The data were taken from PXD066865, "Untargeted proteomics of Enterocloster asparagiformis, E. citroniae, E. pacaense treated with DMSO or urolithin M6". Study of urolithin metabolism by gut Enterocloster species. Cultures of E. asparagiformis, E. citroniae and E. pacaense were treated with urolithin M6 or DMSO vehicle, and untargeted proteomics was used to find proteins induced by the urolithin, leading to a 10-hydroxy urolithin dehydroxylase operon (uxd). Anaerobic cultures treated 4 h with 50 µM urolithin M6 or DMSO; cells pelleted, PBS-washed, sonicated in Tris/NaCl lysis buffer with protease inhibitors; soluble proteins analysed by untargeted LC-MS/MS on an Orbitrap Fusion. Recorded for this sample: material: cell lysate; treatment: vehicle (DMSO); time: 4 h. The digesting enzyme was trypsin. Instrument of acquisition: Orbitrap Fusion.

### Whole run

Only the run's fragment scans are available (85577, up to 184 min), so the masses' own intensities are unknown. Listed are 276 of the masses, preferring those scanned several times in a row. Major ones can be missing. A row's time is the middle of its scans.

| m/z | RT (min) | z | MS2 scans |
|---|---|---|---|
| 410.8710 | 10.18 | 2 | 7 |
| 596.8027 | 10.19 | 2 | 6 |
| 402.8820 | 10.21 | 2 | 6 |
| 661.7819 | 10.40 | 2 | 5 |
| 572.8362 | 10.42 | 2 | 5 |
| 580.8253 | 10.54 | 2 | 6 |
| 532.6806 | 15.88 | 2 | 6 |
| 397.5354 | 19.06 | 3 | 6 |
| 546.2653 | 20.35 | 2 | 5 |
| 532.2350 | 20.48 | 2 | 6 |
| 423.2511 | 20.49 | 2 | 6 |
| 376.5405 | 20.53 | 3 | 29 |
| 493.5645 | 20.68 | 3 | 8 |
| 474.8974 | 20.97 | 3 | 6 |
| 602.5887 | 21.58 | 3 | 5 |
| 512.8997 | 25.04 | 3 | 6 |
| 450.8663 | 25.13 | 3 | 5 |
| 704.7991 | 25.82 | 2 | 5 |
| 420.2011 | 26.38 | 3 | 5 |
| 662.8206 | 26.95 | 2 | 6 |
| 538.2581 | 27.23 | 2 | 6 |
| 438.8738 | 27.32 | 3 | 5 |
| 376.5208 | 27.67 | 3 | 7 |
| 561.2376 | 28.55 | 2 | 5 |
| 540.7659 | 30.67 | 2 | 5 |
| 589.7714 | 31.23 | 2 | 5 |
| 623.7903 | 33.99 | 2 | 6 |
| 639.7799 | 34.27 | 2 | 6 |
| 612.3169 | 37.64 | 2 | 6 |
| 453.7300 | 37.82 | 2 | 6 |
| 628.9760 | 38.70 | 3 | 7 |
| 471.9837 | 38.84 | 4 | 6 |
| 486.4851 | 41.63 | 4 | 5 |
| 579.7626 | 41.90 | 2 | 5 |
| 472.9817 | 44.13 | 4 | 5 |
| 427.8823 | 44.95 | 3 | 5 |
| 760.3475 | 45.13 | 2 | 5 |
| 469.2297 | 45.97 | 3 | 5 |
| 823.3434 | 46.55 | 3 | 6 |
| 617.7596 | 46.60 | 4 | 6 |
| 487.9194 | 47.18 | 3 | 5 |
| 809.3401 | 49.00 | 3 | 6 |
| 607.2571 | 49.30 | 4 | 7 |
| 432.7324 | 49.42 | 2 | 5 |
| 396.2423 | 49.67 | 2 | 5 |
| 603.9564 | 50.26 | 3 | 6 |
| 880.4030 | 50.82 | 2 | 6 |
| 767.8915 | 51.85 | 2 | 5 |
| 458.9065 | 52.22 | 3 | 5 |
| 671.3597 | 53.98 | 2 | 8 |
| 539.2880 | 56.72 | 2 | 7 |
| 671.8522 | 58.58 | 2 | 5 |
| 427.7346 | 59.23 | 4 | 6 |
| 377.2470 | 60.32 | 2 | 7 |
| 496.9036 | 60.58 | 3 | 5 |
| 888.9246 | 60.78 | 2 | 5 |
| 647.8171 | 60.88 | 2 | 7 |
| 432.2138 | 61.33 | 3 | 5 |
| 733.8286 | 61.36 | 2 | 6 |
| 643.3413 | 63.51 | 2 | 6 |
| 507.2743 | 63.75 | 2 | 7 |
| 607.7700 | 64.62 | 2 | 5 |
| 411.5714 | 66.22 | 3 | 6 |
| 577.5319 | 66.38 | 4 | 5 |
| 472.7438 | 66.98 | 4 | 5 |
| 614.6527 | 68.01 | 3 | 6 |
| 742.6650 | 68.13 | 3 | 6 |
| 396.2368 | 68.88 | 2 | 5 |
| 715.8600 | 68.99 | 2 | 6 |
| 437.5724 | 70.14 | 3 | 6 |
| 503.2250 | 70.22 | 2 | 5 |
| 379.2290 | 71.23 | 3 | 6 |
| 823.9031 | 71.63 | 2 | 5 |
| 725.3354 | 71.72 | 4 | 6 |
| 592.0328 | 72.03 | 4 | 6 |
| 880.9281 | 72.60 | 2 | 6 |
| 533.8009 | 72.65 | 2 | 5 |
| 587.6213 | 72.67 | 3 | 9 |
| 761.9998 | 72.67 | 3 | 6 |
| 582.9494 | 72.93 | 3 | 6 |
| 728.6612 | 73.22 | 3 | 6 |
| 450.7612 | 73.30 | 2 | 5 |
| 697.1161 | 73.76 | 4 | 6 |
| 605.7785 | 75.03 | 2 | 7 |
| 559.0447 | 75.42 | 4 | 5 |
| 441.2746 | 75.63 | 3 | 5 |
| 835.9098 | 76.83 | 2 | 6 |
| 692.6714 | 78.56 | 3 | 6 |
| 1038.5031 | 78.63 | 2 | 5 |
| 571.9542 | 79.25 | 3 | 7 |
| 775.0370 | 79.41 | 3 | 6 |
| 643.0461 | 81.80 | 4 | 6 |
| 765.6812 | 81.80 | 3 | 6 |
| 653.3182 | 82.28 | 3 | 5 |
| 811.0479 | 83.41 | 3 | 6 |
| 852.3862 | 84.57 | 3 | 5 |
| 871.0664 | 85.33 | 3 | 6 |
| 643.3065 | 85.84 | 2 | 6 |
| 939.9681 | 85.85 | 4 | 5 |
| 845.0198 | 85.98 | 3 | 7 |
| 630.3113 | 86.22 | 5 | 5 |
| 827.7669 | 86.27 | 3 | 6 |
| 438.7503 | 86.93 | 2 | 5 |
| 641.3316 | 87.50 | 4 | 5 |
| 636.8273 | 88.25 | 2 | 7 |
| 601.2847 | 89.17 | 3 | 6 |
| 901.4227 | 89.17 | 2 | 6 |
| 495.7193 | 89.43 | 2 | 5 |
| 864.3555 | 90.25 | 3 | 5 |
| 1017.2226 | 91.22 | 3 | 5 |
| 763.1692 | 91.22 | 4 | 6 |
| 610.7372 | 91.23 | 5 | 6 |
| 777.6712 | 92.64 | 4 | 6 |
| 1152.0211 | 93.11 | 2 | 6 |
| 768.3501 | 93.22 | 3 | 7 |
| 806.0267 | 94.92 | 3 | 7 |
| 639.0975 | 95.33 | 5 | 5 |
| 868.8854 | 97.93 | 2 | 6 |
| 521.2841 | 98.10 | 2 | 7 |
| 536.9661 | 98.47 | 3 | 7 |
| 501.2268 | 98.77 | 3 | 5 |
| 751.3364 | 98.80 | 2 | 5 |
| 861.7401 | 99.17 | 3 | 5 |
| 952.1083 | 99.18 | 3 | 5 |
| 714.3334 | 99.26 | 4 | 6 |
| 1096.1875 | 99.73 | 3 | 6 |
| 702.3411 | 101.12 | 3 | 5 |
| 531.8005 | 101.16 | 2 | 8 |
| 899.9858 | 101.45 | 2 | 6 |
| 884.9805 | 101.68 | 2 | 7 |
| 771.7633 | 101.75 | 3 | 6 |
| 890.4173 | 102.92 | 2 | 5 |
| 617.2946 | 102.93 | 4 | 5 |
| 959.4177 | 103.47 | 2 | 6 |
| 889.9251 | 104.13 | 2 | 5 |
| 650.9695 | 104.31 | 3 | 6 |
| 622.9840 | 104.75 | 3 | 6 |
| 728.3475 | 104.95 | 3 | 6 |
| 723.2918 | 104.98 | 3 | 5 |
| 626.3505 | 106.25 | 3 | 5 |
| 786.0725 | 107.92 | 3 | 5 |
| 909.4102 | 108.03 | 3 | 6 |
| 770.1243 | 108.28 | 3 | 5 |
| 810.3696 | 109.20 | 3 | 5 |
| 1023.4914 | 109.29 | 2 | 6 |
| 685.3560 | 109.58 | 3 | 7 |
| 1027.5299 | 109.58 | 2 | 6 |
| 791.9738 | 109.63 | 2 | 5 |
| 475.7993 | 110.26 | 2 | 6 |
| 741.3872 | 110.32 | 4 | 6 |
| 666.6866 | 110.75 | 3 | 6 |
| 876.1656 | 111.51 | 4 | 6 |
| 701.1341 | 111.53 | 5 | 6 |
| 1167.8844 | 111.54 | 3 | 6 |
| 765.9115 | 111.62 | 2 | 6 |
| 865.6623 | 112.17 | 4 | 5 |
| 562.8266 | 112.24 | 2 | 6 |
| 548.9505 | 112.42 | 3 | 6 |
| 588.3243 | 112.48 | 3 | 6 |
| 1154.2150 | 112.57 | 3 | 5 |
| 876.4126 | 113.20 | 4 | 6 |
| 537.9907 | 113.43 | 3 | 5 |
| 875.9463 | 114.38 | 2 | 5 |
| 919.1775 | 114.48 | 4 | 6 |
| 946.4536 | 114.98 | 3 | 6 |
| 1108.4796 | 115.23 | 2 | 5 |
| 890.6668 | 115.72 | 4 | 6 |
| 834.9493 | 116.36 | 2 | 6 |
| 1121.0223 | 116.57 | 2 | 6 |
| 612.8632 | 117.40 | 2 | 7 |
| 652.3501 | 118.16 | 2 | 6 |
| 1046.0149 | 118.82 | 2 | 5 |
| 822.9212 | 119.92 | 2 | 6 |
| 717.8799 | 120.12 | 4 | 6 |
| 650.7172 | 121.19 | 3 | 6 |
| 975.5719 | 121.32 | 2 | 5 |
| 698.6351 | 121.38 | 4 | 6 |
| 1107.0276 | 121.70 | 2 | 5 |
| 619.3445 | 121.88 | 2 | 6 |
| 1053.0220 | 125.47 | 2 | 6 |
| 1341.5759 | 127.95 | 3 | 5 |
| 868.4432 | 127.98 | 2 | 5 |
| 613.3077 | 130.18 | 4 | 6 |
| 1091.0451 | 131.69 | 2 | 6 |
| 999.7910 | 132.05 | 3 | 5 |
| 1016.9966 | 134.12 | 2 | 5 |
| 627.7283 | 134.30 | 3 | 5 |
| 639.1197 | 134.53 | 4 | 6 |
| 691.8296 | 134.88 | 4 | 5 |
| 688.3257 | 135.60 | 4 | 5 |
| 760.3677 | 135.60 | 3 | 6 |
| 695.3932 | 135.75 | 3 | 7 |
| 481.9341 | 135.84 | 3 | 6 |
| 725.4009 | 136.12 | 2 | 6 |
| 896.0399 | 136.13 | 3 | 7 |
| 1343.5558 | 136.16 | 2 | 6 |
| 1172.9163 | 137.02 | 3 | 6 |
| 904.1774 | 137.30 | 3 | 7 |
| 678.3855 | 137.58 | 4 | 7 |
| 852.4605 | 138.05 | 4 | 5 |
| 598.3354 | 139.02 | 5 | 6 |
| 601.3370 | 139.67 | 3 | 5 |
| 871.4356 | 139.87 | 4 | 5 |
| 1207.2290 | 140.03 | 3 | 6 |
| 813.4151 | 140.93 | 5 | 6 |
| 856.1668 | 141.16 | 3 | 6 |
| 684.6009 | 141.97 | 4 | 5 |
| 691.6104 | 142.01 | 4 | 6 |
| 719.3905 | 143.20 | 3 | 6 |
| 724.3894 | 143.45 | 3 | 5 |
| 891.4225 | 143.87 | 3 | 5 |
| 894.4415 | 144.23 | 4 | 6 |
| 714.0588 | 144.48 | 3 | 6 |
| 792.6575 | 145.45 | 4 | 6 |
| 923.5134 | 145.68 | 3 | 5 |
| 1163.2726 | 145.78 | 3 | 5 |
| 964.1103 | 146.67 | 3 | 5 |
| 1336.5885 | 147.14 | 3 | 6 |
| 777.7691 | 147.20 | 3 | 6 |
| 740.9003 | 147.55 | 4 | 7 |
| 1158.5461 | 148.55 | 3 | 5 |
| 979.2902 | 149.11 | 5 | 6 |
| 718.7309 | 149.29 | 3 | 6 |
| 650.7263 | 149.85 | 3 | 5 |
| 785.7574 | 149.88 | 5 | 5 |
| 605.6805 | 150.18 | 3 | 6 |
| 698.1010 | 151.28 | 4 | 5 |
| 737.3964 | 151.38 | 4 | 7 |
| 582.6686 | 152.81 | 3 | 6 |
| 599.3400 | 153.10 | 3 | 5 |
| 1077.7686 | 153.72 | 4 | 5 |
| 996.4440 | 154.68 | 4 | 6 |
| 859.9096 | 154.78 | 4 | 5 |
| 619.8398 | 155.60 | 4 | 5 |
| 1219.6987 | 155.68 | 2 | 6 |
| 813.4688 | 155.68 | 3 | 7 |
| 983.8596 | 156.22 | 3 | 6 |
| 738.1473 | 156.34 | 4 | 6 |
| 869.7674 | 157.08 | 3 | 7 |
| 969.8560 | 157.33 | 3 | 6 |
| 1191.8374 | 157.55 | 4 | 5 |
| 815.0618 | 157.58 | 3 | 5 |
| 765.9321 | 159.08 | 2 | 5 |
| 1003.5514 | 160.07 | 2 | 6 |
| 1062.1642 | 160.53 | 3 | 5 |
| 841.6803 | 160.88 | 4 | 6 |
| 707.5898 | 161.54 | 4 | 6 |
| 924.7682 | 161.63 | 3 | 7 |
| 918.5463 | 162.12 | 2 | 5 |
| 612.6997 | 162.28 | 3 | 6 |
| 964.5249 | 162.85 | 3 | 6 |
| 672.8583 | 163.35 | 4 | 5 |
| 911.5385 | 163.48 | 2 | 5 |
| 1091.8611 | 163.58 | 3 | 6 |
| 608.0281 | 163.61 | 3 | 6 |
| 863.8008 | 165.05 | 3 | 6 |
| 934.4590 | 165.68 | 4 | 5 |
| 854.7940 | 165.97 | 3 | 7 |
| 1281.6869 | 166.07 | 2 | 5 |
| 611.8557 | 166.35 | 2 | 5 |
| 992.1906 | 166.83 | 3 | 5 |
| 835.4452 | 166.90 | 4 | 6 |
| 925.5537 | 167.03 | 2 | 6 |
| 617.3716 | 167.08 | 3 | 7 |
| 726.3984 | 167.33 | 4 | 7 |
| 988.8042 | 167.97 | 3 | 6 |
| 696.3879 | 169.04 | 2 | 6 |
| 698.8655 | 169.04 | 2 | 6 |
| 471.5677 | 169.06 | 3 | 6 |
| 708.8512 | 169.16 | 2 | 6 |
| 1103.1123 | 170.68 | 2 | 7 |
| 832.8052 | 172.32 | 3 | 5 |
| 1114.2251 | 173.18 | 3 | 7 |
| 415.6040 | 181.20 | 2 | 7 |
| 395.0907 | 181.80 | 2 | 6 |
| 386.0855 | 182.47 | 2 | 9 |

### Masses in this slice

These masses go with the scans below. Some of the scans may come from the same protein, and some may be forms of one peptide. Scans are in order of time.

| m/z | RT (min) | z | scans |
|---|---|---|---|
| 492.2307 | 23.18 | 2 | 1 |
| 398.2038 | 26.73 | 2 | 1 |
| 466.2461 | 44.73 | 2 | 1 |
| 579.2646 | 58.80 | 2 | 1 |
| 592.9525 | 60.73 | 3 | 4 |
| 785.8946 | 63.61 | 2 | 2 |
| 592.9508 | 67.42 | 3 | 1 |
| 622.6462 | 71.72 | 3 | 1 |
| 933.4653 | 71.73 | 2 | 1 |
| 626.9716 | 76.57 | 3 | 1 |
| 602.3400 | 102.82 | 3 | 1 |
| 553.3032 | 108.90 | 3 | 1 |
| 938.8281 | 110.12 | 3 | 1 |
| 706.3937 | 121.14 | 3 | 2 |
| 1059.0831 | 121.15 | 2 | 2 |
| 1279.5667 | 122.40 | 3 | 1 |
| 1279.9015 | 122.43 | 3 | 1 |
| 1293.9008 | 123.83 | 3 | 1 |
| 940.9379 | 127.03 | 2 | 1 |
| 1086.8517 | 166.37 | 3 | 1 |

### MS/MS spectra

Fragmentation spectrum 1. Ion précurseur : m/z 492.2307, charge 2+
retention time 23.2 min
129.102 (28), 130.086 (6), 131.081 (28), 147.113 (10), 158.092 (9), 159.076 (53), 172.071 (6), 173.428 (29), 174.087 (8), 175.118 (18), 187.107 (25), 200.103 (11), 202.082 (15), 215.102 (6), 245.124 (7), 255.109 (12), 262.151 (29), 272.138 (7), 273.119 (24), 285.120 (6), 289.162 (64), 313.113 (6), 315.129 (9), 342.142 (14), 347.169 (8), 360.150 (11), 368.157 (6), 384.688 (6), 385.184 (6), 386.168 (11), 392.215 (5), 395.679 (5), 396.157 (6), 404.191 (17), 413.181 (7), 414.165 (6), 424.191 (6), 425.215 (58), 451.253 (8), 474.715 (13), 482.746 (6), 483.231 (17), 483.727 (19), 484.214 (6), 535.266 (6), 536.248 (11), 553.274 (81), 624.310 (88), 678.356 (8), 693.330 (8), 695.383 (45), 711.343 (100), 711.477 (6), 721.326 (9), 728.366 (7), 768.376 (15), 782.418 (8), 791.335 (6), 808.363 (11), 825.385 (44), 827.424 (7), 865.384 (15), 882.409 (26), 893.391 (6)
Peptide call: TGNSAQYSR [0.99]
Source protein: Glucan-binding YG repeat protein (ABID13_002358, A0ABV2FXF9, Enterocloster citroniae)
Marked peaks: {"y6+": 711.343, "y5+": 624.310, "y4+": 553.274, "y3+": 425.215, "b2+": 159.076, "y7+": 825.385, "y2+": 262.151, "a2+": 131.081, "y8+": 882.409, "b3+": 273.119, "y1+": 175.118, "y7-H2O++": 404.191, "int NS": 202.082, "y8-NH3+": 865.384, "b4-H2O+": 342.142, "b3-H2O+": 255.109, "b4+": 360.150, "y4-NH3+": 536.248, "y7-NH3+": 808.363, "int AQ": 200.103, "y1-NH3+": 158.092, "y6-H2O+": 693.330, "y6-H2O++": 347.169, "int NS-CO": 174.087, "b5-H2O+": 413.181, "a3+": 245.124, "int GN": 172.071, "b5-NH3+": 414.165, "y4-H2O+": 535.266, "b8-H2O+": 791.335}

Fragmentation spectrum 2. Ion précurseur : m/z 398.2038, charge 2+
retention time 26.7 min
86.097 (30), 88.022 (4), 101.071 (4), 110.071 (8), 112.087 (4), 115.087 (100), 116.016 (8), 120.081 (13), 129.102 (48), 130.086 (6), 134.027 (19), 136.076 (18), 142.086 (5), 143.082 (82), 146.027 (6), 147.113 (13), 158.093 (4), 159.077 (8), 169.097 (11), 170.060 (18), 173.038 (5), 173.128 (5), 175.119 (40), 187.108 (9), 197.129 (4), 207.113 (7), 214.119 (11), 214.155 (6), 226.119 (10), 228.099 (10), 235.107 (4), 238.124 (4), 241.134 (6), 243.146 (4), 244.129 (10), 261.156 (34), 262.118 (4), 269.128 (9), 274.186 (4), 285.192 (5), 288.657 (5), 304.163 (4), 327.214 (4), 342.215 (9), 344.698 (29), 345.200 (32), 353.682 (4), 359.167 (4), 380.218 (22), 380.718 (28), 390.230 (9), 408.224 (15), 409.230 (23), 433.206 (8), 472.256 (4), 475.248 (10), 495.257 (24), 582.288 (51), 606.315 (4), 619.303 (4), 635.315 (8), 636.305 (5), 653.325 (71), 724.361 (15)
Peptide call: AAASSFNK [0.99]
Source protein: Glucan-binding YG repeat protein (ABID13_002358, A0ABV2FXF9, Enterocloster citroniae)
Marked peaks: {"a2+": 115.087, "b2+": 143.082, "y6+": 653.325, "y5+": 582.288, "y1-H2O+": 129.102, "y2+": 261.156, "y4+": 495.257, "y7+": 724.361, "y3+": 408.224, "y1+": 147.113, "immonium F": 120.081, "b3+": 214.119, "y2-NH3+": 244.129, "y6-H2O+": 635.315, "int AS": 159.077, "int SF-CO": 207.113, "y1-NH3+": 130.086, "y6-NH3+": 636.305, "y2-H2O+": 243.146, "int SF": 235.107, "int FN": 262.118, "y7-H2O++": 353.682}

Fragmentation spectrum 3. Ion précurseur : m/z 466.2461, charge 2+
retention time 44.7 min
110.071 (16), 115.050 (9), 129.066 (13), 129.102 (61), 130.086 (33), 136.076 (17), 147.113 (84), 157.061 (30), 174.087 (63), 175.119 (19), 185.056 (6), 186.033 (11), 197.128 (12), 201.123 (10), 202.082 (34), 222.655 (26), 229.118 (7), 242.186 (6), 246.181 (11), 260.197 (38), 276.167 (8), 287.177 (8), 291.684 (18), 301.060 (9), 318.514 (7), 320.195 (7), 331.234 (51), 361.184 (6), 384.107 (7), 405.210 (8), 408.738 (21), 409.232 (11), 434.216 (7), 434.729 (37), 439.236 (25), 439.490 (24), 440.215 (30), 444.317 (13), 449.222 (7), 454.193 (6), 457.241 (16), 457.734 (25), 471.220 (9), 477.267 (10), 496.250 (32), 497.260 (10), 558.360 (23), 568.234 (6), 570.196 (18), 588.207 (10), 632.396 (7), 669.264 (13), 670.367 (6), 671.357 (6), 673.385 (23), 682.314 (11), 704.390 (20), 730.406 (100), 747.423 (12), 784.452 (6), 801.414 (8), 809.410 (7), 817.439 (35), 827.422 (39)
Peptide call: NSGDNIALK [0.99]
Source protein: Glucan-binding YG repeat protein (ABID13_002358, A0ABV2FXF9, Enterocloster citroniae)
Marked peaks: {"y7+": 730.406, "y1+": 147.113, "a2+": 174.087, "y1-H2O+": 129.102, "y3+": 331.234, "y2+": 260.197, "y8+": 817.439, "b2+": 202.082, "y1-NH3+": 130.086, "prec-NH3++": 457.734, "y5+": 558.360, "y6+": 673.385, "prec-H2O++": 457.241, "y4+": 444.317, "y2-H2O+": 242.186, "b2-NH3+": 185.056}

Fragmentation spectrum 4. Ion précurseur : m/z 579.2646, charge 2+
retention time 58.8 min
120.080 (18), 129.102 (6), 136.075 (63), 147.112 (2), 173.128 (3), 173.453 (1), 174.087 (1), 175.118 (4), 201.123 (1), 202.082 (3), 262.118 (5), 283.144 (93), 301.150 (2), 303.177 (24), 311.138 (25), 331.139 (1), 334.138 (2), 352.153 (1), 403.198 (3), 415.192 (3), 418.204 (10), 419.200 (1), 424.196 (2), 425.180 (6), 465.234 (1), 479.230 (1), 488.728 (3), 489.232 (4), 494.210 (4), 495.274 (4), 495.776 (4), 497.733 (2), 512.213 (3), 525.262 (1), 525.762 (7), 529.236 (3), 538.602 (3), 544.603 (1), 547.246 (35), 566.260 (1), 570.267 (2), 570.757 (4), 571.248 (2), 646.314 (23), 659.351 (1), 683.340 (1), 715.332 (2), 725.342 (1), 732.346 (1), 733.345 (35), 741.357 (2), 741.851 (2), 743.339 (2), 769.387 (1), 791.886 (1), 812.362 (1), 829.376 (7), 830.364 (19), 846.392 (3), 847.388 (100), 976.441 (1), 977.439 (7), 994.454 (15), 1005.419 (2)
Peptide call: YFNSVEDGAR [0.99]
Source protein: Glucan-binding YG repeat protein (ABID13_002358, A0ABV2FXF9, Enterocloster citroniae)
Marked peaks: {"y8+": 847.388, "a2+": 283.144, "immonium Y": 136.075, "y5+": 547.246, "y7+": 733.345, "b2+": 311.138, "y3+": 303.177, "y6+": 646.314, "y8-NH3+": 830.364, "immonium F": 120.080, "y9+": 994.454, "y4+": 418.204, "y9-NH3+": 977.439, "y8-H2O+": 829.376, "b3+": 425.180, "int FN": 262.118, "y1+": 175.118, "b4+": 512.213, "int NS": 202.082, "y8-H2O++": 415.192, "y5-H2O+": 529.236, "y9-H2O++": 488.728, "y7-H2O+": 715.332, "y9++": 497.733, "int NSV": 301.150, "y8++": 424.196, "y9-H2O+": 976.441, "int NS-CO": 174.087}

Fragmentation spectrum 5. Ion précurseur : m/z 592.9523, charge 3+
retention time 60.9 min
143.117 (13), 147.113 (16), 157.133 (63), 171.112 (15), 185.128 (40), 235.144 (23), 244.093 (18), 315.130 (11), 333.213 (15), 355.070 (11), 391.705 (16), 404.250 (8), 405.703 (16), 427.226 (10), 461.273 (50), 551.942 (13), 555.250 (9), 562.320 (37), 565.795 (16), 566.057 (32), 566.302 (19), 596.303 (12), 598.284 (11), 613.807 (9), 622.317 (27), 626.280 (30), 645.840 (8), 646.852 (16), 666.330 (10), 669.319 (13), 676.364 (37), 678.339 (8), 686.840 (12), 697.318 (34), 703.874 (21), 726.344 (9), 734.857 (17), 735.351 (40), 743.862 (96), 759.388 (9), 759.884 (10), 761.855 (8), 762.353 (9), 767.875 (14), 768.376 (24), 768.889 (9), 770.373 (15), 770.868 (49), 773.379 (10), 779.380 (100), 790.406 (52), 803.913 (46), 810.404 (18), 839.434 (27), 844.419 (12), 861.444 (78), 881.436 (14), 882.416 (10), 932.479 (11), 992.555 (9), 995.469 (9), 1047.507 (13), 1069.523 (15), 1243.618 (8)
Peptide call: NGADEVVYPDRDVAEK [0.90]
Source protein: TrkA N-terminal domain protein (CLOSTASPAR_04293, C0D4U7, [Clostridium] asparagiforme)
Marked peaks: {"y13++ M+1": 768.376, "y1+": 147.113, "y13++": 767.875, "y10++": 596.303, "y11++": 645.840}

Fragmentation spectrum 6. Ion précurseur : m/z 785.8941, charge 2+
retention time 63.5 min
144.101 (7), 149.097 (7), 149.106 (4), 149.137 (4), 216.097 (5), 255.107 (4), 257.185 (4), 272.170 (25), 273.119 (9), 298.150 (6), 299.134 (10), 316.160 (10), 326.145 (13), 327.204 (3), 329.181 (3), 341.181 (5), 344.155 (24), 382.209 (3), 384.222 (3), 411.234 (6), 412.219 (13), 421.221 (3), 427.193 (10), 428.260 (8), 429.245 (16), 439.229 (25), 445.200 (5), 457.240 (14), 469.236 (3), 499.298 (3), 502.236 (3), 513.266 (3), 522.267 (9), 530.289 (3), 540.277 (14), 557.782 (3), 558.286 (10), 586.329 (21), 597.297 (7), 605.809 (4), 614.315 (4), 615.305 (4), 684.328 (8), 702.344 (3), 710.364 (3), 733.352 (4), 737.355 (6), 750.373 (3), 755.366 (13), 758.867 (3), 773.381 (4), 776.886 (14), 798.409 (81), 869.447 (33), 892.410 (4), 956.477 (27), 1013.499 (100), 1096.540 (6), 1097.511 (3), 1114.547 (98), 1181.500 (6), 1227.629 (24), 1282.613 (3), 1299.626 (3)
Peptide call: AGSGALTGSAPDSAGVPR [0.99]
Source protein: Glutamate-1-semialdehyde 2,1-aminomutase (hemL, C0D1V0, [Clostridium] asparagiforme)
Marked peaks: {"y11+": 1013.499, "y12+": 1114.547, "y8+": 798.409, "y9+": 869.447, "y10+": 956.477, "y2+": 272.170, "b6-H2O+": 439.229, "y13+": 1227.629, "b5+": 344.155, "y6+": 586.329, "a6+": 429.245, "prec-H2O++": 776.886, "b7-H2O+": 540.277, "b6+": 457.240, "b5-H2O+": 326.145, "b10-H2O+": 755.366, "a5+": 316.160, "b7+": 558.286, "b4+": 273.119, "b9-H2O+": 684.328, "y4+": 428.260, "b8-H2O+": 597.297, "y12-H2O+": 1096.540, "y4-NH3+": 411.234, "b3+": 216.097, "b8+": 615.305, "b4-H2O+": 255.107, "b10+": 773.381, "y13++": 614.315, "y13-NH3++": 605.809, "y5+": 499.298, "b16+": 1299.626, "b9+": 702.344, "y12-NH3+": 1097.511, "y17++": 750.373, "int SGAL": 329.181, "a7+": 530.289, "y12++": 557.782}

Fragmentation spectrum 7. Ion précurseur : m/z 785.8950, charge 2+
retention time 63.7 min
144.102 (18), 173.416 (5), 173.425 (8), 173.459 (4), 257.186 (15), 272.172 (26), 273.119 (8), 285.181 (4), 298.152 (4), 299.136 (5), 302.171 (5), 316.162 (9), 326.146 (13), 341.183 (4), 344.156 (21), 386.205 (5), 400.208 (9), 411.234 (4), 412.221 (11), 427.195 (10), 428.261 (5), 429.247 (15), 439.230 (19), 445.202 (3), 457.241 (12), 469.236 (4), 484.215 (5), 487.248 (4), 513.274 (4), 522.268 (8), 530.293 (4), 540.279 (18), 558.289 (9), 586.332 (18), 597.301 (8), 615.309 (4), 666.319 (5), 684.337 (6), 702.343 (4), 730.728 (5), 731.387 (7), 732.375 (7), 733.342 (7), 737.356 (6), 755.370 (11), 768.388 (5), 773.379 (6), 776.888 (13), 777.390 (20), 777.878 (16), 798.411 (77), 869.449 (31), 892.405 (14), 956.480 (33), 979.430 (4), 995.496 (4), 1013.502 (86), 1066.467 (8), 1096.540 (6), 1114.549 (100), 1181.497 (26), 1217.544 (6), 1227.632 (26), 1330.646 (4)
The same precursor as scan 6 and at about the same time. The peaks in common include that scan's y4+, y6+, y8+, y9+, y10+, y11+, y12+ and y13+.
Peptide call: AGSGALTGSAPDSAGVPR [0.99]
Source protein: Glutamate-1-semialdehyde 2,1-aminomutase (hemL, C0D1V0, [Clostridium] asparagiforme)
Marked peaks: {"y12+": 1114.549, "y11+": 1013.502, "y8+": 798.411, "y10+": 956.480, "y9+": 869.449, "y2+": 272.172, "y13+": 1227.632, "b5+": 344.156, "prec-H2O++ M+1": 777.390, "b6-H2O+": 439.230, "b7-H2O+": 540.279, "y6+": 586.332, "a6+": 429.247, "b5-H2O+": 326.146, "prec-H2O++": 776.888, "b6+": 457.241, "b10-H2O+": 755.370, "a5+": 316.162, "b7+": 558.289, "b4+": 273.119, "b8-H2O+": 597.301, "b10+": 773.379, "y12-H2O+": 1096.540, "b9-H2O+": 684.337, "y4+": 428.261, "a7+": 530.293, "b9+": 702.343, "y11-H2O+": 995.496, "y4-NH3+": 411.234, "b8+": 615.309}

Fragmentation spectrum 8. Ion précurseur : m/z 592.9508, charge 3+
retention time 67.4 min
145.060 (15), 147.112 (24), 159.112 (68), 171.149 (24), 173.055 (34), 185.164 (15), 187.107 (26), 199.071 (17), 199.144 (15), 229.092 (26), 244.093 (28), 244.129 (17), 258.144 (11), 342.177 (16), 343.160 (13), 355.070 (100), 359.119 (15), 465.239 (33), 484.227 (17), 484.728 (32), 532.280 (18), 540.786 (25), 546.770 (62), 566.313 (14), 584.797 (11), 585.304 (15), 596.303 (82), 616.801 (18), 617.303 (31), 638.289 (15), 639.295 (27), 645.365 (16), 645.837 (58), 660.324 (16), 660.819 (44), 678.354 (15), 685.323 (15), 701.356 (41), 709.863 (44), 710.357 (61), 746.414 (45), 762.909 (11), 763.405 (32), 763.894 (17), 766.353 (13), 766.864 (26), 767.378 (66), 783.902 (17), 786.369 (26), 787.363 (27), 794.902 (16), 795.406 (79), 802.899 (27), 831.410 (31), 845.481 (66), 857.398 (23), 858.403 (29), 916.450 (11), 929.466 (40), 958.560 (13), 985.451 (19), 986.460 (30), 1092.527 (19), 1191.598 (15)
The same precursor as scan 5, but 7 min later. Shared peaks include that scan's y1+, y10++ and y11++.
Peptide call: NGADEVVYPDRDVAEK [0.90]
Source protein: TrkA N-terminal domain protein (CLOSTASPAR_04293, C0D4U7, [Clostridium] asparagiforme)
Marked peaks: {"y10++": 596.303, "y9++": 546.770, "y12++": 710.357, "y11++": 645.837, "y12-H2O++": 701.356, "y8+": 929.466, "y8++": 465.239, "int GAD": 244.093, "y1+": 147.112, "y9+": 1092.527, "y10+": 1191.598, "y2-H2O+": 258.144}

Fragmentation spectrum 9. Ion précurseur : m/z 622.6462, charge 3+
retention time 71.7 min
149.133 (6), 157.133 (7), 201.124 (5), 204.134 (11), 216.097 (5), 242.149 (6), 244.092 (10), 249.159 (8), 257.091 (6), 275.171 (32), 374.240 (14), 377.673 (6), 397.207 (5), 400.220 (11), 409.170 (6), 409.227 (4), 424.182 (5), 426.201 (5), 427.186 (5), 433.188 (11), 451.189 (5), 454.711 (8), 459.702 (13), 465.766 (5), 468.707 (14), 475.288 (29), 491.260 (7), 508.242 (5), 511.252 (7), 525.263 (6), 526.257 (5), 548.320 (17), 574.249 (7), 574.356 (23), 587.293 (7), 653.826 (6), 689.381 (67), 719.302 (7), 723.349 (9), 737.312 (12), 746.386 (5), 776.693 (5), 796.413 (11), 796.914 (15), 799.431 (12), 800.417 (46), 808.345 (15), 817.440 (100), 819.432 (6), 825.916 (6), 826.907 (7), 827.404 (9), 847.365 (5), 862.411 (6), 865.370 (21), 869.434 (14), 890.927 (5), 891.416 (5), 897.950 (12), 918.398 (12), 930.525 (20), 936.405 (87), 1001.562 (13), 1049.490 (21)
Peptide call: AGSDDKYQAIQDVTVAGK [0.99]
Source protein: Glucan-binding YG repeat protein (ABID13_002358, A0ABV2FXF9, Enterocloster citroniae)
Marked peaks: {"y8+": 817.440, "b9+": 936.405, "y7+": 689.381, "y8-NH3+": 800.417, "y3+": 275.171, "y5+": 475.288, "y6+": 574.356, "b8+": 865.370, "b10+": 1049.490, "y9+": 930.525, "b9++": 468.707, "y16++": 869.434, "y4+": 374.240, "b9-H2O++": 459.702, "y10+": 1001.562, "b9-H2O+": 918.398, "b7+": 737.312, "y8-H2O+": 799.431, "y17++": 897.950, "y8-H2O++": 400.220, "y2+": 204.134, "b8++": 433.188, "int QD": 244.092, "int KYQA": 491.260, "b6+": 574.249, "b7-H2O+": 719.302, "int IQ": 242.149, "y15++": 825.916, "b8-H2O++": 424.182, "int VT": 201.124, "b8-H2O+": 847.365, "y9++": 465.766, "b3+": 216.097, "y8++": 409.227}

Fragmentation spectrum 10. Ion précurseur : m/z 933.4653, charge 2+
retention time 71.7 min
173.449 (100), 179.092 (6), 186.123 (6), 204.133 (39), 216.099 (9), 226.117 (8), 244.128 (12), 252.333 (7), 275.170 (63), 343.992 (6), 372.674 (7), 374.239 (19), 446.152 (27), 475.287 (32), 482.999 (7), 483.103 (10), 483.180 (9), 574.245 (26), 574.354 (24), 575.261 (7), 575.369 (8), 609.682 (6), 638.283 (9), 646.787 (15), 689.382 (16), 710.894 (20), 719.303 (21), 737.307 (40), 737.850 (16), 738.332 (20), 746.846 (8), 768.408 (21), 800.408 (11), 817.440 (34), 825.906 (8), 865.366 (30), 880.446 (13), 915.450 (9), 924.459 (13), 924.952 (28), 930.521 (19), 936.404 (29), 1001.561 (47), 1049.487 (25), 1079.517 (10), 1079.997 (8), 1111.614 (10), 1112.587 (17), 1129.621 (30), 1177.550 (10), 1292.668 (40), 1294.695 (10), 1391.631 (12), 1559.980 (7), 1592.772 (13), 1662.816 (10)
The same neutral mass as scan 9, in a different charge state and at about the same time. Shared peaks include scan 9's y3+, y4+, y5+, y6+, y7+, y8+, y9+ and y10+.
Peptide call: AGSDDKYQAIQDVTVAGK [0.99]
Source protein: Glucan-binding YG repeat protein (ABID13_002358, A0ABV2FXF9, Enterocloster citroniae)
Marked peaks: {"y3+": 275.170, "y10+": 1001.561, "b7+": 737.307, "y12+": 1292.668, "y2+": 204.133, "y8+": 817.440, "y5+": 475.287, "y11+": 1129.621, "b8+": 865.366, "b9+": 936.404, "prec-NH3++": 924.952, "b5+": 446.152, "b6+": 574.245, "b10+": 1049.487, "y6+": 574.354, "b7-H2O+": 719.303, "y14++": 768.408, "b14-NH3++": 738.332, "y13++": 710.894, "y4+": 374.239, "y9+": 930.521, "y11-NH3+": 1112.587, "b14-H2O++": 737.850, "y7+": 689.382, "b12++": 646.787, "prec-H2O++": 924.459, "b13+": 1391.631, "int DK": 244.128, "y8-NH3+": 800.408, "y11-H2O+": 1111.614, "b11+": 1177.550, "b12-NH3++": 638.283, "b3+": 216.099, "b14++": 746.846, "y2-H2O+": 186.123}

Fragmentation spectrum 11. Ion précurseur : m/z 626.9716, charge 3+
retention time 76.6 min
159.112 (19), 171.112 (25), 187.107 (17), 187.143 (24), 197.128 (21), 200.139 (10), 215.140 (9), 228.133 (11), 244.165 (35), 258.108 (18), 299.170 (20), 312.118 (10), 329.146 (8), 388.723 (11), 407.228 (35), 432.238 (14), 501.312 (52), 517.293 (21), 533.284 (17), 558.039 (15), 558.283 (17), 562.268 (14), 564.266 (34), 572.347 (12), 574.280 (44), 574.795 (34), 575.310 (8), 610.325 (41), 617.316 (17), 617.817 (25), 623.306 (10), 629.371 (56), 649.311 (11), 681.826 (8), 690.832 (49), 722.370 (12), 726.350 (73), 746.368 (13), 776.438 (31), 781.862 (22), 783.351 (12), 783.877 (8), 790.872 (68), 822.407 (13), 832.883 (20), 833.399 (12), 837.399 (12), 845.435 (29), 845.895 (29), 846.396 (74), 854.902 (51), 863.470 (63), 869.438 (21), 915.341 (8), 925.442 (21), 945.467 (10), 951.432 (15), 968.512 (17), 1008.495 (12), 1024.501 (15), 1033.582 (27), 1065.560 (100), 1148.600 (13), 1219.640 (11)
Peptide call: AVQEAC[+58.0055]ADGLSFGAPTRK [0.90]
Source protein: Glutamate-1-semialdehyde 2,1-aminomutase (hemL, C0D1V0, [Clostridium] asparagiforme)
Marked peaks: {"y16-NH3++": 846.396, "y14++": 726.350, "y15++": 790.872, "y8+": 863.470, "y6+": 629.371, "y4+": 501.312, "y16++": 854.902, "y13++": 690.832, "y12++": 610.325, "y7+": 776.438, "y16-H2O++": 845.895, "y10+": 1033.582, "b2+": 171.112, "y15-H2O++": 781.862, "y10++": 517.293, "b3+": 299.170, "int QE": 258.108, "y8++": 432.238, "y11+": 1148.600, "y5+": 572.347, "y12+": 1219.640, "int VQ": 228.133, "y7++": 388.723, "int VQ-CO": 200.139, "y13-H2O++": 681.826, "int QEA": 329.146}

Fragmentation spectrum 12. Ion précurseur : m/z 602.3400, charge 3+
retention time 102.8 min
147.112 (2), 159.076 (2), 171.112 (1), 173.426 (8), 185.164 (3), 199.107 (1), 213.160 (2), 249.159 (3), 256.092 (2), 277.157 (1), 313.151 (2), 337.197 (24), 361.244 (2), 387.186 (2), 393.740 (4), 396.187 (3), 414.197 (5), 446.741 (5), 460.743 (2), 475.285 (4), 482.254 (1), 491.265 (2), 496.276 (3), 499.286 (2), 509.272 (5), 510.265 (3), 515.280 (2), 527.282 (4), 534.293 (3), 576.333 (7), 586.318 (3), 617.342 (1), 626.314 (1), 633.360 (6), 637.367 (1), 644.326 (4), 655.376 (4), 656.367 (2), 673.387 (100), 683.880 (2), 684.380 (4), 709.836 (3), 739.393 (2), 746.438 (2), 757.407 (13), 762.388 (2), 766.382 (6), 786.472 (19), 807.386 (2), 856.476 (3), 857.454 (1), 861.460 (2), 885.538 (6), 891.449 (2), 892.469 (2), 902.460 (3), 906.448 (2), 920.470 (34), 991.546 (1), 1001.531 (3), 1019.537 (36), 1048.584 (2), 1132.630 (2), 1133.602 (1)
Peptide call: ASDLKELYVLPTNTLK [0.99]
Source protein: Glucan-binding YG repeat protein (ABID13_002358, A0ABV2FXF9, Enterocloster citroniae)
Marked peaks: {"y6+": 673.387, "b9+": 1019.537, "b8+": 920.470, "y6++": 337.197, "y7+": 786.472, "b7+": 757.407, "y5+": 576.333, "y8+": 885.538, "int PTNT": 414.197, "int PTNTL": 527.282, "y7++": 393.740, "b6+": 644.326, "y4+": 475.285, "y6-H2O+": 655.376, "b9-H2O+": 1001.531, "b8-H2O+": 902.460, "int VL-CO": 185.164, "int KELY": 534.293, "b10+": 1132.630, "b7-H2O+": 739.393, "y3+": 361.244, "int PTN": 313.151, "b8++": 460.743, "b4+": 387.186, "b2+": 159.076, "int VL": 213.160, "y1+": 147.112, "b5+": 515.280, "b3-H2O+": 256.092, "b6-H2O+": 626.314, "a9+": 991.546, "int PT-CO": 171.112, "int PT": 199.107}

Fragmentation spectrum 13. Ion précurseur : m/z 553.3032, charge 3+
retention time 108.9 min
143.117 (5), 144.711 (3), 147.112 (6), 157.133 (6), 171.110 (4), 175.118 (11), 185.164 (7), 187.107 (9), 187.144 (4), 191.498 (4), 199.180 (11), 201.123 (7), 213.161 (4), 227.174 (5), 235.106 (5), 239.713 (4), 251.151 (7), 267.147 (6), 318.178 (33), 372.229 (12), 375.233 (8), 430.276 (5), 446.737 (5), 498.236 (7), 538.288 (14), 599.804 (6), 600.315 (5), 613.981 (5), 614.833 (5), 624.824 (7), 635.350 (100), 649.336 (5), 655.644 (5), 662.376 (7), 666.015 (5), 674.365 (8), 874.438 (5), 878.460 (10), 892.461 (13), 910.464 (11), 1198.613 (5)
Peptide call: FFKDLGTTLPYSLR [0.90]
Source protein: Sapep family Mn(2+)-dependent dipeptidase (ABID13_004108, A0A3E2VRQ9, Enterocloster citroniae)
Marked peaks: {"y5+": 635.350, "y5++": 318.178, "y4+": 538.288, "b8-H2O+": 892.461, "y1+": 175.118, "b8+": 910.464, "y3+": 375.233, "int SL": 201.123, "a2+": 267.147, "int LG-CO": 143.117, "b8-H2O++": 446.737, "int LG": 171.110}

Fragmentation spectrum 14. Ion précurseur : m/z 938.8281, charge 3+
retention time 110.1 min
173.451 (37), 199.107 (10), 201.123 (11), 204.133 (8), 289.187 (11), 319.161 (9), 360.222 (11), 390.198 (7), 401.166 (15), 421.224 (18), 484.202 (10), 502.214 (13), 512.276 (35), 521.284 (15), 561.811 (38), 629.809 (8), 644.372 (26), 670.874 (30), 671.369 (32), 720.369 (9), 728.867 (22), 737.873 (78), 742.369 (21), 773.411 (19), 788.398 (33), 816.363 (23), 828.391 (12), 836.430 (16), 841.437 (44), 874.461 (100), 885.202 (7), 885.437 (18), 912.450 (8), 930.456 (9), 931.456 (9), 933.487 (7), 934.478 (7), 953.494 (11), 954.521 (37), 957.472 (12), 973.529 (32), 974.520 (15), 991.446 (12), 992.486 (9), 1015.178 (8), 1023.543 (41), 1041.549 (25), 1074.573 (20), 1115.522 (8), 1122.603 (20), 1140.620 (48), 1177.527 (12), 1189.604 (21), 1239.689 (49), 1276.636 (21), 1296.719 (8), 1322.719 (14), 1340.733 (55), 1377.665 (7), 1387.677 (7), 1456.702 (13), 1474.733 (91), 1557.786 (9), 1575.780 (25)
Peptide call: KLDDAQAVLSVVTPTSDTVTEANVAAAK [0.99]
Source protein: Glucan-binding YG repeat protein (ABID13_002358, A0ABV2FXF9, Enterocloster citroniae)
Marked peaks: {"y9+": 874.461, "y15+": 1474.733, "y15++": 737.873, "b13+": 1340.733, "b12+": 1239.689, "b11+": 1140.620, "b8+": 841.437, "b10-H2O+": 1023.543, "b11-H2O++": 561.811, "b9+": 954.521, "b10-H2O++": 512.276, "y16++": 788.398, "y10+": 973.529, "b13++": 670.874, "y7+": 644.372, "y16+": 1575.780, "b10+": 1041.549, "y15-H2O++": 728.867, "y12+": 1189.604, "y13+": 1276.636, "b7+": 742.369, "y11+": 1074.573, "b11-H2O+": 1122.603, "y8+": 773.411, "b8++": 421.224, "b10++": 521.284, "int PTSD": 401.166, "b13-H2O+": 1322.719, "int PTSDT": 502.214, "y4+": 360.222, "y2-NH3+": 201.123, "y3+": 289.187, "int TP": 199.107, "y16-H2O+": 1557.786, "y13-H2O++": 629.809, "y14+": 1377.665}

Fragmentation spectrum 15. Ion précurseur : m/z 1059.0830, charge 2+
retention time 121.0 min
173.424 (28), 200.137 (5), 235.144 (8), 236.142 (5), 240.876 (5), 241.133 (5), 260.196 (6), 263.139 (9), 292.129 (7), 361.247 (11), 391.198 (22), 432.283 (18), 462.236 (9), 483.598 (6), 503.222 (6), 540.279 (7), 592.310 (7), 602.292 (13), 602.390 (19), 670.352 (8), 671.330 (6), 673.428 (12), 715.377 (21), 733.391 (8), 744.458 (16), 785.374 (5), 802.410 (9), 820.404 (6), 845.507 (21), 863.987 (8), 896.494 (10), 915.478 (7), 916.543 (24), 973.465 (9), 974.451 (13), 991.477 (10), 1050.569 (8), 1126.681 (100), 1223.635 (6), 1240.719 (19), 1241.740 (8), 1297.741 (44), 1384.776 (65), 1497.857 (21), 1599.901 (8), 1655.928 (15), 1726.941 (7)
Peptide call: VYQAGTLSGNPIATAAGIATLK [0.99]
Source protein: Glutamate-1-semialdehyde 2,1-aminomutase (hemL, C0D1V0, [Clostridium] asparagiforme)
Marked peaks: {"y12+": 1126.681, "y15+": 1384.776, "y14+": 1297.741, "y10+": 916.543, "b3+": 391.198, "y16+": 1497.857, "b7-H2O+": 715.377, "y9+": 845.507, "y13+": 1240.719, "y6+": 602.390, "y4+": 432.283, "y8+": 744.458, "y18+": 1655.928, "b6-H2O+": 602.292, "b10-NH3+": 974.451, "y7+": 673.428, "y3+": 361.247, "b10+": 991.477, "b4+": 462.236, "b8-H2O+": 802.410, "b2+": 263.139, "b10-H2O+": 973.465, "a2+": 235.144, "b7+": 733.391, "prec-NH3++": 1050.569, "y19++": 863.987, "y19+": 1726.941, "int YQ": 292.129, "y2+": 260.196, "b8+": 820.404}

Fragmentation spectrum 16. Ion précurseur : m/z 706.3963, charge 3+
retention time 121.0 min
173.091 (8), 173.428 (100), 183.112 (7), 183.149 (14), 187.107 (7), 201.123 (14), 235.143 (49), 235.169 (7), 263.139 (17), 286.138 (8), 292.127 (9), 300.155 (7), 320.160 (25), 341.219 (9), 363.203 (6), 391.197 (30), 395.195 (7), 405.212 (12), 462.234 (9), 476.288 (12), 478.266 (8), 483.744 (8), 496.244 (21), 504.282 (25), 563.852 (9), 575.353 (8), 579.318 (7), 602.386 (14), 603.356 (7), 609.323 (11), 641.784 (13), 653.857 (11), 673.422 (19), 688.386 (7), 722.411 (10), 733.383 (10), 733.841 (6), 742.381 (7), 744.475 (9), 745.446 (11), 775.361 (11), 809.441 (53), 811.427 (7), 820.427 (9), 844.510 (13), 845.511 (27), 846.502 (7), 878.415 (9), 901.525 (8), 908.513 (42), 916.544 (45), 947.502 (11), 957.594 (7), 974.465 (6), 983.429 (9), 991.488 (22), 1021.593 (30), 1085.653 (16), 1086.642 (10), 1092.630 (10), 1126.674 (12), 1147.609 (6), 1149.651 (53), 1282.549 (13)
Same neutral mass as scan 15, at another charge and at about the same time. Shared peaks include that scan's b7+, b10+, y6+, y7+, y8+, y9+, y10+ and y12+.
Peptide call: VYQAGTLSGNPIATAAGIATLK [0.90]
Source protein: Glutamate-1-semialdehyde 2,1-aminomutase (hemL, C0D1V0, [Clostridium] asparagiforme)
Marked peaks: {"a2+": 235.143, "y10+": 916.544, "b3+": 391.197, "y9+": 845.511, "b10+": 991.488, "y7+": 673.422, "b2+": 263.139, "y6+": 602.386, "y12+": 1126.674, "b7+": 733.383, "b4+": 462.234, "b8+": 820.427, "y12++": 563.852, "y8+": 744.475, "b10-NH3+": 974.465, "a3+": 363.203}

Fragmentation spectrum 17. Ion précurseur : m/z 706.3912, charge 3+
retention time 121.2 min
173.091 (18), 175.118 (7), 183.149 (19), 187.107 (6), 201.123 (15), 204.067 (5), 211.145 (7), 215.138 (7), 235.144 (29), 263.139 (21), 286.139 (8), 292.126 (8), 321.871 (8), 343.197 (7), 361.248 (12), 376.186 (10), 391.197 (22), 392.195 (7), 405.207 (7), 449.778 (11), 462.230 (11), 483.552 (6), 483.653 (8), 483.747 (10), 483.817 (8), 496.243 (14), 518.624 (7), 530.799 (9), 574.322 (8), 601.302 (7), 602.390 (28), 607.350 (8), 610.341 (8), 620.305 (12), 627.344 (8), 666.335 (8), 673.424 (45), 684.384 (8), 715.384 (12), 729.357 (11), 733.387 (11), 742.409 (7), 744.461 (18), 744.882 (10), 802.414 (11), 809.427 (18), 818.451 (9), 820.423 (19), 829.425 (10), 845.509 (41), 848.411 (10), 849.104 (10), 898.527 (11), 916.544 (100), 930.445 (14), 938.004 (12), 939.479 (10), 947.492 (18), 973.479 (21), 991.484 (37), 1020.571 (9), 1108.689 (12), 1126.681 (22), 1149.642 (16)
The same neutral mass as scan 15, in a different charge state and at about the same time. Shared peaks include that scan's b10+, y3+, y6+, y7+, y8+, y9+, y10+ and y12+.
Peptide call: VYQAGTLSGNPIATAAGIATLK [0.99]
Source protein: Glutamate-1-semialdehyde 2,1-aminomutase (hemL, C0D1V0, [Clostridium] asparagiforme)
Marked peaks: {"y10+": 916.544, "y7+": 673.424, "y9+": 845.509, "b10+": 991.484, "a2+": 235.144, "y6+": 602.390, "b3+": 391.197, "y12+": 1126.681, "b2+": 263.139, "b10-H2O+": 973.479, "b8+": 820.423, "int PI-CO": 183.149, "int AT": 173.091, "y8+": 744.461, "int LS": 201.123, "b6+": 620.305, "y3+": 361.248, "b8-H2O+": 802.414, "b7+": 733.387, "y10-H2O+": 898.527, "b4+": 462.230, "int YQ": 292.126, "y15-NH3++": 684.384, "int TL": 215.138, "int PI": 211.145, "int AGTL": 343.197}

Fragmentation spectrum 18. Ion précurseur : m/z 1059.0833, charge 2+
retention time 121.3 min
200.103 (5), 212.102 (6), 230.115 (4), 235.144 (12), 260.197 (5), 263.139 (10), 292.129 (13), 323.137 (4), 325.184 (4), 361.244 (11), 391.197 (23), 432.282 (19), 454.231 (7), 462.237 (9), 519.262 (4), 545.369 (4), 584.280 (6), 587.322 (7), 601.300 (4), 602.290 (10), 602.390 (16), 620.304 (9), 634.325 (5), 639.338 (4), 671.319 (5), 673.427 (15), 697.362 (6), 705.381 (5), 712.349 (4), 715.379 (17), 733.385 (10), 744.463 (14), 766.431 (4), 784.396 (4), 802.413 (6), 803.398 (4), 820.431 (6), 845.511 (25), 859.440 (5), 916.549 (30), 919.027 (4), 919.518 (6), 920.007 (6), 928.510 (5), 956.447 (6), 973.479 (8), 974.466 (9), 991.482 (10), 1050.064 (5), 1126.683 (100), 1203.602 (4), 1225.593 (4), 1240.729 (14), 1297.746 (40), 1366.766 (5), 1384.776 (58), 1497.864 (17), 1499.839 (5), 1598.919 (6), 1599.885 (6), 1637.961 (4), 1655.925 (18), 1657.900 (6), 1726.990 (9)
Same neutral mass as scan 17, at another charge and at about the same time. Recurring here: that scan's b10+, y3+, y6+, y7+, y8+, y9+, y10+ and y12+.
Peptide call: VYQAGTLSGNPIATAAGIATLK [0.99]
Source protein: Glutamate-1-semialdehyde 2,1-aminomutase (hemL, C0D1V0, [Clostridium] asparagiforme)
Marked peaks: {"y12+": 1126.683, "y15+": 1384.776, "y14+": 1297.746, "y10+": 916.549, "y9+": 845.511, "b3+": 391.197, "y4+": 432.282, "y18+": 1655.925, "b7-H2O+": 715.379, "y16+": 1497.864, "y6+": 602.390, "y7+": 673.427, "y13+": 1240.729, "y8+": 744.463, "int YQ": 292.129, "a2+": 235.144, "y3+": 361.244, "b6-H2O+": 602.290, "b2+": 263.139, "b7+": 733.385, "b10+": 991.482, "b4+": 462.237, "b6+": 620.304, "y19+": 1726.990, "b10-NH3+": 974.466, "b10-H2O+": 973.479, "y17+": 1598.919, "b8-H2O+": 802.413, "y20-NH3++": 919.518, "b8+": 820.431, "int NP": 212.102, "prec-H2O++": 1050.064, "y15-H2O+": 1366.766, "y2+": 260.197, "b9-H2O+": 859.440, "int QA": 200.103, "b8-NH3+": 803.398, "y20-H2O++": 919.027, "int AGT": 230.115, "b5+": 519.262, "y5+": 545.369}

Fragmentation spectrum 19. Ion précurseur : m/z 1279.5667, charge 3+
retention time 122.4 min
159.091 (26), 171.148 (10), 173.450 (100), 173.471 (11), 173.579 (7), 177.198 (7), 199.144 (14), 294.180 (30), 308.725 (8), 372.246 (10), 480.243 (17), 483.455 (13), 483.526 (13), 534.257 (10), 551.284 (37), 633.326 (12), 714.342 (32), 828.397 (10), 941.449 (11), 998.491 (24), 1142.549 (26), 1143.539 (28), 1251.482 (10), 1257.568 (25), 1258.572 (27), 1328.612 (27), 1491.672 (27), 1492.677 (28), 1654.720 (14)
Peptide call: VVAAEYLNEGKYNDDEDAWYYADGSGNLYAGEFK [0.90]
Source protein: Glucan-binding YG repeat protein (ABID13_002358, A0ABV2FXF9, Enterocloster citroniae)
Marked peaks: {"y5+": 551.284, "y6+": 714.342, "y2+": 294.180, "y14+ M+1": 1492.677, "y12+ M+1": 1258.572, "y13+": 1328.612, "y14+": 1491.672, "immonium W": 159.091, "y11+": 1142.549, "y12+": 1257.568, "y9+": 998.491, "y4+": 480.243, "y15+": 1654.720, "b2+": 199.144, "b6+": 633.326, "a2+": 171.148, "y5-NH3+": 534.257}

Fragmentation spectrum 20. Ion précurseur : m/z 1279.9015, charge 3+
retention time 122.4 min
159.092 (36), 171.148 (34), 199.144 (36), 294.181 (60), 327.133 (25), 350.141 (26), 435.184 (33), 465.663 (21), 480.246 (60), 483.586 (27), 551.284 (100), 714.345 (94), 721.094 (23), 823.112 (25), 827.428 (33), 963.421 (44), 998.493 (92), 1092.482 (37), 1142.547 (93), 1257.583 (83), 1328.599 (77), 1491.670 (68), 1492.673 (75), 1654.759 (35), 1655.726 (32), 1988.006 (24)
Peptide call: VVAAEYLNEGKYNDDEDAWYYADGSGNLYAGEFK as its M+1 isotope [0.90]
Source protein: Glucan-binding YG repeat protein (ABID13_002358, A0ABV2FXF9, Enterocloster citroniae)
Marked peaks: {"y5+": 551.284, "y6+": 714.345, "y11+": 1142.547, "y9+": 998.493, "y12+": 1257.583, "y13+": 1328.599, "y14+ M+1": 1492.673, "y14+": 1491.670, "y2+": 294.181, "y4+": 480.246, "b17++": 963.421, "b2+": 199.144, "immonium W": 159.092, "a2+": 171.148, "y7+": 827.428, "int AAEY": 435.184, "int YY": 327.133}

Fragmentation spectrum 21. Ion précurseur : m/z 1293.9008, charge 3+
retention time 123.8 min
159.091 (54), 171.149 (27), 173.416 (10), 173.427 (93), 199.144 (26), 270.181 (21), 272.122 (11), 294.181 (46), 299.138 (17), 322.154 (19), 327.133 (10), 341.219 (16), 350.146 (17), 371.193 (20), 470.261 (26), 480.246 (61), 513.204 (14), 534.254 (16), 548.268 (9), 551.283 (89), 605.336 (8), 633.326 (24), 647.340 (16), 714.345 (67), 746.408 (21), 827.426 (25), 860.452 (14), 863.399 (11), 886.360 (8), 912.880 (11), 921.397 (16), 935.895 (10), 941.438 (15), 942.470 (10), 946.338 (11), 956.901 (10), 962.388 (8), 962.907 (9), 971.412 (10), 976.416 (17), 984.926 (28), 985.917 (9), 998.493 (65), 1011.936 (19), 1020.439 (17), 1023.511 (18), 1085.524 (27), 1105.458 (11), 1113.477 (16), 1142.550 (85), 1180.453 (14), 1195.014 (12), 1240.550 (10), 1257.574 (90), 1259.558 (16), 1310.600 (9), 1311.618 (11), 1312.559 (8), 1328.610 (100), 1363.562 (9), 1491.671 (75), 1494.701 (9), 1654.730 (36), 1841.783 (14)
Relative to scan 19, the neutral mass is about 43.00 Da heavier. Recurring here: that scan's y5+, y6+, y9+, y11+, y12+, y13+, y14+ and y15+.
Peptide call: VVAAEYLNEGK(+43.01)YNDDEDAWYYADGSGNLYAGEFK [0.80]
Source protein: Glucan-binding YG repeat protein (ABID13_002358, A0ABV2FXF9, Enterocloster citroniae), if the peptide is right
Marked peaks: {"y13+": 1328.610, "y12+": 1257.574, "y5+": 551.283, "y11+": 1142.550, "y14+": 1491.671, "y6+": 714.345, "y9+": 998.493, "y4+": 480.246, "immonium W": 159.091, "y2+": 294.181, "y15+": 1654.730, "b17++": 984.926, "a2+": 171.149, "y10+": 1085.524, "b2+": 199.144, "b5+": 470.261, "y7+": 827.426, "b6+": 633.326, "b3+": 270.181, "b7+": 746.408, "int VAAE": 371.193, "b18-NH3++": 1011.936, "b17-NH3++": 976.416, "int YY-CO": 299.138, "b18++": 1020.439, "y5-NH3+": 534.254, "b4+": 341.219, "b19++": 1113.477, "b8+": 860.452, "b20++": 1195.014, "int AAE": 272.122, "int YY": 327.133, "y12-NH3+": 1240.550, "y13-H2O+": 1310.600}

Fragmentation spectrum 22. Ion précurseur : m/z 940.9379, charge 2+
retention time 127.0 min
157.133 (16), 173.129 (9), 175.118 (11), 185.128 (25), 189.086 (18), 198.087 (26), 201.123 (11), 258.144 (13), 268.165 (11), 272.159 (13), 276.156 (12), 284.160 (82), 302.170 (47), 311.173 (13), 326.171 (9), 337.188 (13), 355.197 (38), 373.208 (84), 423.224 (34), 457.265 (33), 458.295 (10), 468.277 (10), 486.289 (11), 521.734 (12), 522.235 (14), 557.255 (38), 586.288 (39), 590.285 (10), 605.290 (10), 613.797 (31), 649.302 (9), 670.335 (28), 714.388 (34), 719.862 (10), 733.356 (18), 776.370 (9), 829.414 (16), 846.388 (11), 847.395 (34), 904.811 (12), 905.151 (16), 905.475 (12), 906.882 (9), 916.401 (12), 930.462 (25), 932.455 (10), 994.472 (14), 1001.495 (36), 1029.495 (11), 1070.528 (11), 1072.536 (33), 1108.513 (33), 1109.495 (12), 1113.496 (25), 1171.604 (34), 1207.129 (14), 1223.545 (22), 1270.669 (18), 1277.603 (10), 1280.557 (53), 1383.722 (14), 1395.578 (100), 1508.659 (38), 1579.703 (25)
Peptide call: TSIAIDGDNFNFYFEK [0.99]
Source protein: Glucan-binding YG repeat protein (ABID13_002358, A0ABV2FXF9, Enterocloster citroniae)
Marked peaks: {"y11+": 1395.578, "b4+": 373.208, "b3-H2O+": 284.160, "y10+": 1280.557, "b3+": 302.170, "y4+": 586.288, "y12+": 1508.659, "b4-H2O+": 355.197, "y6+": 847.395, "y3+": 423.224, "y8+": 1108.513, "y13+": 1579.703, "int IA": 185.128, "y9+": 1223.545, "y5+": 733.356, "b2+": 189.086, "int IA-CO": 157.133, "y7+": 994.472, "int SIA": 272.159, "y2-H2O+": 258.144, "y2+": 276.156, "b5+": 486.289, "int SI": 201.123, "a5+": 458.295, "b5-H2O+": 468.277, "int SI-CO": 173.129}

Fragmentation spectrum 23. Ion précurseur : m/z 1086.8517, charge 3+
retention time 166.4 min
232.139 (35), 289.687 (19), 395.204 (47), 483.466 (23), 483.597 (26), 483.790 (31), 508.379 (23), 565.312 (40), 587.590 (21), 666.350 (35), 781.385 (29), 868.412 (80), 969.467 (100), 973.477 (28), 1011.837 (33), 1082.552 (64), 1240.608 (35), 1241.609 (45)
Peptide call: AGSLFSVFFTEQPVTDYESALTSDTGLYGR [0.90]
Source protein: Glutamate-1-semialdehyde 2,1-aminomutase (hemL, C0D1V0, [Clostridium] asparagiforme)
Marked peaks: {"y9+": 969.467, "y8+": 868.412, "y10+": 1082.552, "y3+": 395.204, "y12+ M+1": 1241.609, "y5+": 565.312, "y6+": 666.350, "y2+": 232.139, "y12+": 1240.608, "y7+": 781.385}

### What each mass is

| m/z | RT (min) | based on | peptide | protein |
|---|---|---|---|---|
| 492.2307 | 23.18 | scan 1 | TGNSAQYSR | Glucan-binding YG repeat protein (A0ABV2FXF9) |
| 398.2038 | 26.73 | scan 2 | AAASSFNK | Glucan-binding YG repeat protein (A0ABV2FXF9) |
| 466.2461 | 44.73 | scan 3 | NSGDNIALK | Glucan-binding YG repeat protein (A0ABV2FXF9) |
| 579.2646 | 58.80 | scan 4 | YFNSVEDGAR | Glucan-binding YG repeat protein (A0ABV2FXF9) |
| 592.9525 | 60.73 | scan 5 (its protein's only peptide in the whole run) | NGADEVVYPDRDVAEK | TrkA N-terminal domain protein (C0D4U7) (rests on one peptide) |
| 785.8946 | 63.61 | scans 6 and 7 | AGSGALTGSAPDSAGVPR | hemL |
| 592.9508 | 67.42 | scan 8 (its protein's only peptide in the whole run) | NGADEVVYPDRDVAEK | TrkA N-terminal domain protein (C0D4U7) (rests on one peptide) |
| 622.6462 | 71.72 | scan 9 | AGSDDKYQAIQDVTVAGK | Glucan-binding YG repeat protein (A0ABV2FXF9) |
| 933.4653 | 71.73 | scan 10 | AGSDDKYQAIQDVTVAGK | Glucan-binding YG repeat protein (A0ABV2FXF9) |
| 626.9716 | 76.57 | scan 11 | AVQEAC[+58.0055]ADGLSFGAPTRK | hemL |
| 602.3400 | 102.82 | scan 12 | ASDLKELYVLPTNTLK | Glucan-binding YG repeat protein (A0ABV2FXF9) |
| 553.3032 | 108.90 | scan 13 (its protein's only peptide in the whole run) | FFKDLGTTLPYSLR | Sapep family Mn(2+)-dependent dipeptidase (A0A3E2VRQ9) (rests on one peptide) |
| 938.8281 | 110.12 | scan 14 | KLDDAQAVLSVVTPTSDTVTEANVAAAK | Glucan-binding YG repeat protein (A0ABV2FXF9) |
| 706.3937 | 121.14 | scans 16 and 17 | VYQAGTLSGNPIATAAGIATLK | hemL |
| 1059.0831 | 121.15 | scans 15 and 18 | VYQAGTLSGNPIATAAGIATLK | hemL |
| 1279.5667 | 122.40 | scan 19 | VVAAEYLNEGKYNDDEDAWYYADGSGNLYAGEFK | Glucan-binding YG repeat protein (A0ABV2FXF9) |
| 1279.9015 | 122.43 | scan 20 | VVAAEYLNEGKYNDDEDAWYYADGSGNLYAGEFK as its M+1 isotope | Glucan-binding YG repeat protein (A0ABV2FXF9) |
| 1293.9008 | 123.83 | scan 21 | VVAAEYLNEGK(+43.01)YNDDEDAWYYADGSGNLYAGEFK (uncertain) | Glucan-binding YG repeat protein (A0ABV2FXF9), if the peptide is right |
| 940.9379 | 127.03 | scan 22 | TSIAIDGDNFNFYFEK | Glucan-binding YG repeat protein (A0ABV2FXF9) |
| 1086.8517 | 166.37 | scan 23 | AGSLFSVFFTEQPVTDYESALTSDTGLYGR | hemL |

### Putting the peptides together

- Scans 1, 2, 3, 4, 9, 10, 12, 14, 19, 20 and 22: 9 peptides of Glucan-binding YG repeat protein (ABID13_002358, A0ABV2FXF9, Enterocloster citroniae). These scans cover residues 124-132, 278-286, 290-299, 307-340, 415-430, 456-473, 479-514 and 516-531 of its 569 residues. Scan 21 may belong here too.
- Scans 6, 7, 11, 15, 16, 17, 18 and 23: 4 peptides of Glutamate-1-semialdehyde 2,1-aminomutase (hemL, C0D1V0, [Clostridium] asparagiforme). These scans cover residues 43-60, 122-139, 261-282 and 317-346 of its 392 residues.